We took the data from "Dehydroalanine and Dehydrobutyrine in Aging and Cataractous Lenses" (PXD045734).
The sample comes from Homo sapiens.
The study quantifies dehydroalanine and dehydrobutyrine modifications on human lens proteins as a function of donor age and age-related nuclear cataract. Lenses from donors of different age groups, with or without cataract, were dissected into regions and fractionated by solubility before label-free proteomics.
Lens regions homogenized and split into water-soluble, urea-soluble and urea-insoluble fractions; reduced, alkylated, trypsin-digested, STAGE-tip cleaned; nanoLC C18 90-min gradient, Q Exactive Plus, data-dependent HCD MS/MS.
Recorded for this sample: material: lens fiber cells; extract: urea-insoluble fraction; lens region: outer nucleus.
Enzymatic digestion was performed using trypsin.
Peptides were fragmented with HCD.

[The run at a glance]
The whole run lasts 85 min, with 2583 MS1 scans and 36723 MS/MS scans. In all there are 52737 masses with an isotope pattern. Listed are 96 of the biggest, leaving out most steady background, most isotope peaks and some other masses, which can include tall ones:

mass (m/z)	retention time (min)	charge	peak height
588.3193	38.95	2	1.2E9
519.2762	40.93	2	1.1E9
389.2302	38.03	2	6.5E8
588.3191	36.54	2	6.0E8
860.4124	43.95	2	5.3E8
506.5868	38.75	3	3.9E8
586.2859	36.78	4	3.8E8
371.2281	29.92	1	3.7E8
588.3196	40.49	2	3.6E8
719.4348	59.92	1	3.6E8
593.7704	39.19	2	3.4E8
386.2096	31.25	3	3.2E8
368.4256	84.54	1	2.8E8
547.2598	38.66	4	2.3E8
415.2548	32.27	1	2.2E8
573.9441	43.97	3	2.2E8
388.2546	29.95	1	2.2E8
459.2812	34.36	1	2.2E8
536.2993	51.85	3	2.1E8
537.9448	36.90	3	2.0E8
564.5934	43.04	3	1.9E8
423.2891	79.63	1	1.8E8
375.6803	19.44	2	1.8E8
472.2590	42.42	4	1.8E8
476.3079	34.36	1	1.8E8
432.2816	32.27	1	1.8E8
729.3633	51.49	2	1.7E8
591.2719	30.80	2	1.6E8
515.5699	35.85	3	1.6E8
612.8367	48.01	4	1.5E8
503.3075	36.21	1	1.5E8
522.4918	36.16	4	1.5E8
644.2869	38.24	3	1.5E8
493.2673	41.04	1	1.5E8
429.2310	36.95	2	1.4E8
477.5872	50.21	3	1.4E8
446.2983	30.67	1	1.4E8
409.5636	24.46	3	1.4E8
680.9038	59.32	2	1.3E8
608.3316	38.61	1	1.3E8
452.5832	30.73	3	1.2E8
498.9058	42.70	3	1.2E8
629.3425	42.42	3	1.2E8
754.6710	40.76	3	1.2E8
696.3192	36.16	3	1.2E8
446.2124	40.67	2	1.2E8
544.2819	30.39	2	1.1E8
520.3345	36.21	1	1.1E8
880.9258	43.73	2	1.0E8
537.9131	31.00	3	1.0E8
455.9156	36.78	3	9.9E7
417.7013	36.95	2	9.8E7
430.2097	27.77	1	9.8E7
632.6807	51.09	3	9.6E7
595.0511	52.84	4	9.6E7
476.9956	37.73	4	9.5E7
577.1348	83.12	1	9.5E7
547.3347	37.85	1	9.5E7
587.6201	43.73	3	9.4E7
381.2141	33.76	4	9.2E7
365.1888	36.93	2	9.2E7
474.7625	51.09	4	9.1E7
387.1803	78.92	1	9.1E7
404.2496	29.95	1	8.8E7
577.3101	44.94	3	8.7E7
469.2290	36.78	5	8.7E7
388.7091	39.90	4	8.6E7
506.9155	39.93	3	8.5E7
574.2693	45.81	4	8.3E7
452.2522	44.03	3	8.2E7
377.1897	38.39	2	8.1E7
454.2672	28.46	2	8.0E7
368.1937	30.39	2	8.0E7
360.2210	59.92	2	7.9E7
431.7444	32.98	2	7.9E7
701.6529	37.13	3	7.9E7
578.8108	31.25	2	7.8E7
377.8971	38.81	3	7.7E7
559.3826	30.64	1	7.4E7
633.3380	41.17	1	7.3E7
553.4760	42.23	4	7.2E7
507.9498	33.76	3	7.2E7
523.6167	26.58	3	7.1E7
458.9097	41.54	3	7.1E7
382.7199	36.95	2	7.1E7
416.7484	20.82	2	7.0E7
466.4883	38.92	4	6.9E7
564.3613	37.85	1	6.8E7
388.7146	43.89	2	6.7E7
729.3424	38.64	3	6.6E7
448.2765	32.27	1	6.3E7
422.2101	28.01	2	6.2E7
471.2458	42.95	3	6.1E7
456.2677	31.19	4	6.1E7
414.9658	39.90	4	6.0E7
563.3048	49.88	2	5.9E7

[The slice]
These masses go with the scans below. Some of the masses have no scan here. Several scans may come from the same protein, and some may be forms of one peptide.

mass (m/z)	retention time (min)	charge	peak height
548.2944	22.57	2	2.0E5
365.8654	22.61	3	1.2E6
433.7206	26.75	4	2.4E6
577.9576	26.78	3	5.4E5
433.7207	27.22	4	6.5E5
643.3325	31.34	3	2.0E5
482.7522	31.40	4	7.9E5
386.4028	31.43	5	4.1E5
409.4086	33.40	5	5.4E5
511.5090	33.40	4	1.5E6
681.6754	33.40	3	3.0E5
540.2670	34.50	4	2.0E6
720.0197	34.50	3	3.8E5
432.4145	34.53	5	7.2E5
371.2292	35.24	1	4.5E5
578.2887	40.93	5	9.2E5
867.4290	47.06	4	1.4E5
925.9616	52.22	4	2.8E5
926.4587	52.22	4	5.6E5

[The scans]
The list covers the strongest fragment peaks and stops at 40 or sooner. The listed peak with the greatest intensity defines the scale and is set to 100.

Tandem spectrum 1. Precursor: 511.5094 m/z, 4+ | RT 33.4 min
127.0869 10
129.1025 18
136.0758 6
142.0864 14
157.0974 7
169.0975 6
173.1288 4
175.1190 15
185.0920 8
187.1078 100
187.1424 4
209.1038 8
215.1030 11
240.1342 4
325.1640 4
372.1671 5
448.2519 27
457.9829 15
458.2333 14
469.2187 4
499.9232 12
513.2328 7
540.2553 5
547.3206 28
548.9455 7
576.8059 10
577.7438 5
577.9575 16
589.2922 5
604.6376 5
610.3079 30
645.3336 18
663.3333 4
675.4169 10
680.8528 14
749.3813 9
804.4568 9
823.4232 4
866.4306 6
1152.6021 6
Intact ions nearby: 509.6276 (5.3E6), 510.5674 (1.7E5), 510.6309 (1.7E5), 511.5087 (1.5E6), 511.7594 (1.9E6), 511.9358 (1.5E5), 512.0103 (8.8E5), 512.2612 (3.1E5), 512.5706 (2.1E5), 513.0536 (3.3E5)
Putative peptide: DVPSFHAHGYQEKVSSVR - 99%
Assignments: 136.0758 -> immonium Y | 157.0974 -> int. PS-28 | 175.1190 -> y1 | 185.0920 -> int. PS | 187.1078 -> a2 | 209.1038 -> int. HA | 215.1030 -> b2 | 372.1671 -> int. SFH | 448.2519 -> y4 | 457.9829 -> y16(4+) | 458.2333 -> y16(4+)+i | 469.2187 -> int. PSFH | 499.9232 -> y13(3+) | 540.2553 -> int. PSFHA | 547.3206 -> y5 | 548.9455 -> y14(3+) | 576.8059 -> y10(2+) | 577.9575 -> y15(3+) | 610.3079 -> y16(3+) | 645.3336 -> y11(2+) | 675.4169 -> y6 | 680.8528 -> y12(2+) | 749.3813 -> y13(2+) | 804.4568 -> y7 | 866.4306 -> y15(2+) | 1152.6021 -> y10

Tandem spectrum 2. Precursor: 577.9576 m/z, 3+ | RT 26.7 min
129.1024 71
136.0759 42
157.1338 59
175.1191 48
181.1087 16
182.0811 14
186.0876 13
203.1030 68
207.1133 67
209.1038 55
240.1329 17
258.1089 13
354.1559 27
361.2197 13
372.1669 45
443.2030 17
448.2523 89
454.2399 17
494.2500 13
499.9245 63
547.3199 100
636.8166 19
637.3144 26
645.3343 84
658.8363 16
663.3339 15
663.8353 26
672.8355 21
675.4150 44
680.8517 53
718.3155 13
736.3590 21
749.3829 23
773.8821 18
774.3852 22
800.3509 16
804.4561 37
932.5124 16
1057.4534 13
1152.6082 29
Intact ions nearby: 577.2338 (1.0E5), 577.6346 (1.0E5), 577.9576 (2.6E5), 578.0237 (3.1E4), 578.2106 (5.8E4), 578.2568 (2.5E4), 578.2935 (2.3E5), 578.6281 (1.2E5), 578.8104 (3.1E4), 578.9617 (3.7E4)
Relative to scan 1, this peptide measures about 311.16 Da lighter. The peaks in common include that scan's y5, y6, y7, y10, y11(2+), y12(2+), y13(2+) and y13(3+).
Putative peptide: SFHAHGYQEKVSSVR - 99%
Assignments: 136.0759 -> immonium Y | 175.1191 -> y1 | 181.1087 -> int. HA-28 | 207.1133 -> a2 | 209.1038 -> int. HA | 258.1089 -> int. QE | 354.1559 -> b3-18 | 361.2197 -> y3 | 372.1669 -> b3 | 443.2030 -> b4 | 448.2523 -> y4 | 454.2399 -> y12(3+) | 499.9245 -> y13(3+) | 547.3199 -> y5 | 636.8166 -> y11-17(2+) | 637.3144 -> y11-17(2+)+i | 645.3343 -> y11(2+) | 675.4150 -> y6 | 680.8517 -> y12(2+) | 749.3829 -> y13(2+) | 800.3509 -> b7 | 804.4561 -> y7 | 932.5124 -> y8 | 1057.4534 -> b9 | 1152.6082 -> y10

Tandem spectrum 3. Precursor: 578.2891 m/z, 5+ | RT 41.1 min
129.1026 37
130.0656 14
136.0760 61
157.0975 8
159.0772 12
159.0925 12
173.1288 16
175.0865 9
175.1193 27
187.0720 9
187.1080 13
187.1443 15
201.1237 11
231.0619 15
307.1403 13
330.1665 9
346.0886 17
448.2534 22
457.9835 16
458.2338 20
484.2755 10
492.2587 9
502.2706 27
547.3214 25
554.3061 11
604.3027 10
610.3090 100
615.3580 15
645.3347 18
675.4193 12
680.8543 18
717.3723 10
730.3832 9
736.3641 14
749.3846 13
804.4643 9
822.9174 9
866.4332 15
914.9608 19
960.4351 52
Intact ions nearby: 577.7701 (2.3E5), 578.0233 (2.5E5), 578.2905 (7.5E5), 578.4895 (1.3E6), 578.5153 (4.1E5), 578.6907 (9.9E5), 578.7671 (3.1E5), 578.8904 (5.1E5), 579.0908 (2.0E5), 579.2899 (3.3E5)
Against scan 1, the neutral mass is about 844.40 Da heavier. Shared peaks include scan 1's y5, y6, y7, y11(2+), y12(2+), y13(2+), y15(2+) and y16(3+).
Putative peptide: KMEIIDDDVPSFHAHGYQEKVSSVR - 99%
Assignments: 136.0760 -> immonium Y | 175.1193 -> y1 | 187.1080 -> int. VS | 231.0619 -> int. DD | 346.0886 -> int. DDD | 448.2534 -> y4 | 502.2706 -> b4 | 547.3214 -> y5 | 610.3090 -> y16(3+) | 615.3580 -> b5 | 645.3347 -> y11(2+) | 675.4193 -> y6 | 680.8543 -> y12(2+) | 730.3832 -> b6 | 749.3846 -> y13(2+) | 804.4643 -> y7 | 822.9174 -> y14(2+) | 866.4332 -> y15(2+) | 914.9608 -> y16(2+) | 960.4351 -> b8

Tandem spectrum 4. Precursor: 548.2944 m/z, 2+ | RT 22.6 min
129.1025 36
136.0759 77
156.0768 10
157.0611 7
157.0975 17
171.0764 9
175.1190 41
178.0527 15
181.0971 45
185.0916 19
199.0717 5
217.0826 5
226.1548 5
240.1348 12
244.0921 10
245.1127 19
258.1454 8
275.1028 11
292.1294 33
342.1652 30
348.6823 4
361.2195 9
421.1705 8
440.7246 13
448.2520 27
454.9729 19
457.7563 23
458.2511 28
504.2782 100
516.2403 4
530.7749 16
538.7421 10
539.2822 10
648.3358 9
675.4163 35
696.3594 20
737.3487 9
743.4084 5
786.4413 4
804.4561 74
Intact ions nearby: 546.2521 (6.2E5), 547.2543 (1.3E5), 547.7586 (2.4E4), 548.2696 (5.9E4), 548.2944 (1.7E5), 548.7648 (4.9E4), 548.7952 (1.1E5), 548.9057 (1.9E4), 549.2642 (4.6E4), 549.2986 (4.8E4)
Relative to scan 2, this peptide measures about 636.28 Da lighter. The peaks in common include scan 2's y1, y3, y4, y6 and y7. Moved by the same mass: that scan's b9 to 421.1705 (b3 here).
Putative peptide: YQEKVSSVR - 99%
Assignments: 136.0759 -> immonium Y | 175.1190 -> y1 | 240.1348 -> int. EK-18 | 258.1454 -> int. EK | 275.1028 -> b2-17 | 292.1294 -> b2 | 361.2195 -> y3 | 421.1705 -> b3 | 448.2520 -> y4 | 457.7563 -> y8-18(2+) | 458.2511 -> y8-17(2+) | 648.3358 -> b5 | 675.4163 -> y6 | 786.4413 -> y7-18 | 804.4561 -> y7

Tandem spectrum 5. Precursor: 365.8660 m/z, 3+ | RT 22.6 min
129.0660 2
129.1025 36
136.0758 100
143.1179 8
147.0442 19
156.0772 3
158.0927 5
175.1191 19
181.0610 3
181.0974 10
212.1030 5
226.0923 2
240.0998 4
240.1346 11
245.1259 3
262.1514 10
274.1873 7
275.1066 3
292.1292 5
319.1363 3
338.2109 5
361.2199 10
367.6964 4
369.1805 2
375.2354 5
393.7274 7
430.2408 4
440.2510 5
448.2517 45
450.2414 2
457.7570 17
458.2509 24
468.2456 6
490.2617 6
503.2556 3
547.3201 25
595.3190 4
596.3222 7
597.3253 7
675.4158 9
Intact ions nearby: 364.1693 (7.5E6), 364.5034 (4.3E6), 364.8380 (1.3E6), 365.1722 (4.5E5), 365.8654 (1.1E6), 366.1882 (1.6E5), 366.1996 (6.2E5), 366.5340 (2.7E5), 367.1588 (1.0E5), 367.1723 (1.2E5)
Same neutral mass as scan 4, at another charge and at about the same time. Shared peaks include that scan's b2, y1, y3, y4 and y6.
Putative peptide: YQEKVSSVR - 99%
Assignments: 136.0758 -> immonium Y | 158.0927 -> y1-17 | 175.1191 -> y1 | 274.1873 -> y2 | 292.1292 -> b2 | 338.2109 -> y6(2+) | 361.2199 -> y3 | 393.7274 -> y7-18(2+) | 430.2408 -> y4-18 | 448.2517 -> y4 | 457.7570 -> y8-18(2+) | 458.2509 -> y8-17(2+) | 547.3201 -> y5 | 675.4158 -> y6

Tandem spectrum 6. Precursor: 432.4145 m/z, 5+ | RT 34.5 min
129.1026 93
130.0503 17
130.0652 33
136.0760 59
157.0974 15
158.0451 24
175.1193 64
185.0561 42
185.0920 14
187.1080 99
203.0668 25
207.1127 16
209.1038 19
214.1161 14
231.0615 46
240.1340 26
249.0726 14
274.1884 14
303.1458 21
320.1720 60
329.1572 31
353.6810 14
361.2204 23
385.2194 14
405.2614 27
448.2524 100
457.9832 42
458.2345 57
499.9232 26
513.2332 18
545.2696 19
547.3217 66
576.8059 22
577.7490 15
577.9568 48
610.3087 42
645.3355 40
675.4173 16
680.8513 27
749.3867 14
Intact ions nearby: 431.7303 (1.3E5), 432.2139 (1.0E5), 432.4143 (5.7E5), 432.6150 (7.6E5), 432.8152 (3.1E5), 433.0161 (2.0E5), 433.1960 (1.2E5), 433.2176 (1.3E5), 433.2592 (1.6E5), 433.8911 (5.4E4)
Against scan 1, the neutral mass is about 115.03 Da heavier. Shared peaks include that scan's y6, y10(2+), y11(2+), y12(2+), y13(2+), y13(3+), y15(3+) and y16(3+).
Putative peptide: DDVPSFHAHGYQEKVSSVR - 99%
Assignments: 136.0760 -> immonium Y | 157.0974 -> int. PS-28 | 175.1193 -> y1 | 185.0920 -> int. PS | 187.1080 -> int. VS | 203.0668 -> a2 | 209.1038 -> int. HA | 231.0615 -> b2 | 274.1884 -> y2 | 361.2204 -> y3 | 448.2524 -> y4 | 499.9232 -> y13(3+) | 547.3217 -> y5 | 576.8059 -> y10(2+) | 577.9568 -> y15(3+) | 610.3087 -> y16(3+) | 645.3355 -> y11(2+) | 675.4173 -> y6 | 680.8513 -> y12(2+) | 749.3867 -> y13(2+)

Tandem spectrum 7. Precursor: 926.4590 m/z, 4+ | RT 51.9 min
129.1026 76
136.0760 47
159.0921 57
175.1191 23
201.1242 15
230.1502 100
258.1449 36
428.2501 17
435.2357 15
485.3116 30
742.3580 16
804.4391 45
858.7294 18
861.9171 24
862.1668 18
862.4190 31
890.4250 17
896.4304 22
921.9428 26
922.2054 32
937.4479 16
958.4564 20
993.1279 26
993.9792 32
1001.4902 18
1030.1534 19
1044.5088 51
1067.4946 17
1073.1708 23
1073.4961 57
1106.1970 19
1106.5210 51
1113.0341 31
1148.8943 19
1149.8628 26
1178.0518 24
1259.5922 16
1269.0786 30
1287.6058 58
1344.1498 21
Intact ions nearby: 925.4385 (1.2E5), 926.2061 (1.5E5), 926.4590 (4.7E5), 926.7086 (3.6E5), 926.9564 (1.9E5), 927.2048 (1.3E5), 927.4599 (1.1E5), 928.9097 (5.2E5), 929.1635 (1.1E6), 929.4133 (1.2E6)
Putative peptide: unidentified

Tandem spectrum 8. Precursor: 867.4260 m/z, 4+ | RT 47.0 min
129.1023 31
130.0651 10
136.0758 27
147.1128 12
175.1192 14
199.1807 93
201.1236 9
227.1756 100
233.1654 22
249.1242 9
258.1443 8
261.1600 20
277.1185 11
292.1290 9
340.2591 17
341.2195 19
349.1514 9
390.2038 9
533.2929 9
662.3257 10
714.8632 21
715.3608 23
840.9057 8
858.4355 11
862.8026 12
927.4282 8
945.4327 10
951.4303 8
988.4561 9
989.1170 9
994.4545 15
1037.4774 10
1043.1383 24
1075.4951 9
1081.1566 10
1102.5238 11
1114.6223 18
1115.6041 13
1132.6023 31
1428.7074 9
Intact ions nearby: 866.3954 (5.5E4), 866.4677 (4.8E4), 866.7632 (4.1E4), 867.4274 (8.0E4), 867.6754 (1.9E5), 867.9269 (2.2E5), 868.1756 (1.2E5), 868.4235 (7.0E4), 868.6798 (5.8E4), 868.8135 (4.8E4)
Putative peptide: IIIFEQENFQGHSHELN[Deamidated]GPC[Carbamidomethyl]PNLKETGVEK picked at isotope +1 - 70% / IIIFEQEN[Deamidated]FQGHSHELN[Deamidated]GPC[Carbamidomethyl]PNLKETGVEK - 10% / IIIFEQ[Deamidated]ENFQGHSHELN[Deamidated]GPC[Carbamidomethyl]PNLKETGVEK - 5% / another sequence or form - 15%
Assignments, taking the likeliest candidate: 129.1023 -> y1-18 | 147.1128 -> y1 | 199.1807 -> a2 | 227.1756 -> b2 | 233.1654 -> int. IF-28 | 249.1242 -> int. FE-28 | 258.1443 -> y2-18 | 261.1600 -> int. IF | 277.1185 -> int. FE | 340.2591 -> b3 | 390.2038 -> int. IFE | 533.2929 -> y5 | 714.8632 -> y13(2+) | 715.3608 -> y13(2+)+i | 840.9057 -> b14(2+) | 1102.5238 -> y20(2+) | 1114.6223 -> y10 | 1428.7074 -> y13

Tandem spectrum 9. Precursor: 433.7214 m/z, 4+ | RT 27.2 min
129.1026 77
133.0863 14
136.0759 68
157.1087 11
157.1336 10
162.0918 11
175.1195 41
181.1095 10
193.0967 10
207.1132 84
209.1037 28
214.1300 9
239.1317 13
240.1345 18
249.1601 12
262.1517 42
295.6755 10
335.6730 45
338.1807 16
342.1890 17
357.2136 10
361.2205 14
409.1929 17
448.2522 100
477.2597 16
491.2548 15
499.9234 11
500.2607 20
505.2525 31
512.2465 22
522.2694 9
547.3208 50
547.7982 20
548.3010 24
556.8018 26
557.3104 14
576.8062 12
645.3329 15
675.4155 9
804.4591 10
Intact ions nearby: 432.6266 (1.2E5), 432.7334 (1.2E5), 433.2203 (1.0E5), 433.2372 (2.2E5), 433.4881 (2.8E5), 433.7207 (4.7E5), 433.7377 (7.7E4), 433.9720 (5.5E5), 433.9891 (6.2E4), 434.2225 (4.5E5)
Same neutral mass as scan 2, at another charge and at about the same time. The peaks in common include scan 2's y1, y3, y4, y5, y6, y7, y11(2+) and y13(3+).
Putative peptide: SFHAHGYQEKVSSVR - 99%
Assignments: 136.0759 -> immonium Y | 157.1087 -> y1-18 | 175.1195 -> y1 | 181.1095 -> int. HA-28 | 207.1132 -> a2 | 209.1037 -> int. HA | 357.2136 -> int. EKV | 361.2205 -> y3 | 448.2522 -> y4 | 499.9234 -> y13(3+) | 500.2607 -> y13(3+)+i | 547.3208 -> y5 | 576.8062 -> y10(2+) | 645.3329 -> y11(2+) | 675.4155 -> y6 | 804.4591 -> y7

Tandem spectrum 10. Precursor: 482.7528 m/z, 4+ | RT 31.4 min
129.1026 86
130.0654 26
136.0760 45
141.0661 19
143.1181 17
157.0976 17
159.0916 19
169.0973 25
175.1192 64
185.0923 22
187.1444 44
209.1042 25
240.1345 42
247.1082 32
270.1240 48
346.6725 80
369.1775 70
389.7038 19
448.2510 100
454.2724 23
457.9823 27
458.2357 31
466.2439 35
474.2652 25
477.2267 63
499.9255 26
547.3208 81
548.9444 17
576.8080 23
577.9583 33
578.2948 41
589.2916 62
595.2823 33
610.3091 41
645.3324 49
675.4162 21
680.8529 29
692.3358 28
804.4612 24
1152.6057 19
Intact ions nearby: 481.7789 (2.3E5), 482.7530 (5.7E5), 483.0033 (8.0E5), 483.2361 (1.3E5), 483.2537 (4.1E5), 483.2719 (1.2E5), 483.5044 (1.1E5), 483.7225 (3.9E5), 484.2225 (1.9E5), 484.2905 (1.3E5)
Against scan 1, the neutral mass is about 115.03 Da lighter. The peaks in common include scan 1's y10(2+), y11(2+), y12(2+), y13(3+), y14(3+), y15(3+), y16(3+) and y16(4+).
Putative peptide: VPSFHAHGYQEKVSSVR - 99%
Assignments: 136.0760 -> immonium Y | 175.1192 -> y1 | 448.2510 -> y4 | 457.9823 -> y16(4+) | 458.2357 -> y16(4+)+i | 499.9255 -> y13(3+) | 547.3208 -> y5 | 548.9444 -> y14(3+) | 576.8080 -> y10(2+) | 577.9583 -> y15(3+) | 578.2948 -> y15(3+)+i | 610.3091 -> y16(3+) | 645.3324 -> y11(2+) | 675.4162 -> y6 | 680.8529 -> y12(2+) | 804.4612 -> y7 | 1152.6057 -> y10

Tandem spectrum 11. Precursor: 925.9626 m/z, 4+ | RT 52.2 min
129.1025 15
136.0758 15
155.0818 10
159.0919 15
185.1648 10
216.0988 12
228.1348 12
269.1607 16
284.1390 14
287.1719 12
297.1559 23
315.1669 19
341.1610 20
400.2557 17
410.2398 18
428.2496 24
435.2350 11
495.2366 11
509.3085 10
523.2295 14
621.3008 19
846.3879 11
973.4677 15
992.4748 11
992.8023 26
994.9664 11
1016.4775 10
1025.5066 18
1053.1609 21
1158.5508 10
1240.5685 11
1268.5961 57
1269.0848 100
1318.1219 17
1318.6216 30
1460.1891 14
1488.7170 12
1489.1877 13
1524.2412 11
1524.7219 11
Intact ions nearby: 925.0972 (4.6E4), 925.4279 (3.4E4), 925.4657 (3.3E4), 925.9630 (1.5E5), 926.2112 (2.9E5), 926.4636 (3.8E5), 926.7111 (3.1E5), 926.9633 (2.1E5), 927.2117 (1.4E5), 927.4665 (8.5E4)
Putative peptide: AGSVLVQAGPWVGYEQANC[Carbamidomethyl]KGEQFVFEKGEYPR - 90%
Assignments: 136.0758 -> immonium Y | 155.0818 -> int. GP | 159.0919 -> immonium W | 216.0988 -> b3 | 228.1348 -> int. VQ | 284.1390 -> int. PW | 287.1719 -> a4 | 297.1559 -> b4-18 | 315.1669 -> b4 | 341.1610 -> int. GPW | 400.2557 -> a5 | 410.2398 -> b5-18 | 428.2496 -> b5 | 435.2350 -> y3 | 509.3085 -> b6-18 | 621.3008 -> y5 | 973.4677 -> y24(3+) | 992.4748 -> y25(3+) | 992.8023 -> y25(3+)+i | 1025.5066 -> y8 | 1158.5508 -> y19(2+) | 1268.5961 -> y21(2+) | 1318.1219 -> y22(2+) | 1318.6216 -> y22(2+)+i

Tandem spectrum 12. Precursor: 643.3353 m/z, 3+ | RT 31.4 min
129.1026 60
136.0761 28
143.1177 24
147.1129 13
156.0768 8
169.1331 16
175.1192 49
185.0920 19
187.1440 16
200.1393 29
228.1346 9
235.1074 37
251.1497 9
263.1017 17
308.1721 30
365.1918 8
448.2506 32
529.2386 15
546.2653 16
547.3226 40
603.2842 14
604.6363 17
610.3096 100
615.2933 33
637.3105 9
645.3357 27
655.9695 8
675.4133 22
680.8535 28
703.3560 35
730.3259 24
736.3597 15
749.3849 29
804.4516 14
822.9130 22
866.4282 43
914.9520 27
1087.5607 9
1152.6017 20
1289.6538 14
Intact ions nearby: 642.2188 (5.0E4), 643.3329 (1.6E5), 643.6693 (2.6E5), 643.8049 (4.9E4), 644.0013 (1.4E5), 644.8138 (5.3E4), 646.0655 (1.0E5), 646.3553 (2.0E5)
The same neutral mass as scan 10, in a different charge state and at about the same time. Shared peaks include scan 10's y4, y5, y6, y7, y10, y11(2+), y12(2+) and y16(3+).
Putative peptide: VPSFHAHGYQEKVSSVR - 99%
Assignments: 136.0761 -> immonium Y | 169.1331 -> a2 | 175.1192 -> y1 | 185.0920 -> int. PS | 235.1074 -> int. SF | 448.2506 -> y4 | 547.3226 -> y5 | 610.3096 -> y16(3+) | 645.3357 -> y11(2+) | 675.4133 -> y6 | 680.8535 -> y12(2+) | 749.3849 -> y13(2+) | 804.4516 -> y7 | 822.9130 -> y14(2+) | 866.4282 -> y15(2+) | 914.9520 -> y16(2+) | 1152.6017 -> y10 | 1289.6538 -> y11

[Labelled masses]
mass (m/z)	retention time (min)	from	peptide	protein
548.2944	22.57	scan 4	YQEKVSSVR	CRYBB2
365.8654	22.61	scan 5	YQEKVSSVR	CRYBB2
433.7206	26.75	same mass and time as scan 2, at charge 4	SFHAHGYQEKVSSVR	CRYBB2
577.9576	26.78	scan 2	SFHAHGYQEKVSSVR	CRYBB2
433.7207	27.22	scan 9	SFHAHGYQEKVSSVR	CRYBB2
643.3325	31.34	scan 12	VPSFHAHGYQEKVSSVR	CRYBB2
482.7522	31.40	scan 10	VPSFHAHGYQEKVSSVR	CRYBB2
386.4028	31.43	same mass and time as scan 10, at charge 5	VPSFHAHGYQEKVSSVR	CRYBB2
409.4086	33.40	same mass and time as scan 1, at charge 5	DVPSFHAHGYQEKVSSVR	CRYBB2
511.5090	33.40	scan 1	DVPSFHAHGYQEKVSSVR	CRYBB2
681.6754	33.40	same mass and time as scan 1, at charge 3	DVPSFHAHGYQEKVSSVR	CRYBB2
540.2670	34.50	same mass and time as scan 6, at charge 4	DDVPSFHAHGYQEKVSSVR	CRYBB2
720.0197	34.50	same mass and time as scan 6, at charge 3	DDVPSFHAHGYQEKVSSVR	CRYBB2
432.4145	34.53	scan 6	DDVPSFHAHGYQEKVSSVR	CRYBB2
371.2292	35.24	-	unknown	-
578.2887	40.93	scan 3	KMEIIDDDVPSFHAHGYQEKVSSVR	CRYBB2
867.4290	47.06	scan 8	IIIFEQENFQGHSHELN[Deamidated]GPC[Carbamidomethyl]PNLKETGVEK picked at isotope +1 (modification uncertain)	CRYBB2
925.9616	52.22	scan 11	AGSVLVQAGPWVGYEQANC[Carbamidomethyl]KGEQFVFEKGEYPR	CRYBB2
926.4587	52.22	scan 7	unknown	-

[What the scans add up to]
- Scans 1, 2, 3, 4, 5, 6, 8, 9, 10, 11 and 12: 8 peptides of Beta-crystallin B2 (CRYBB2, P43320). These scans cover residues 19-81 and 121-145 of its 205 residues.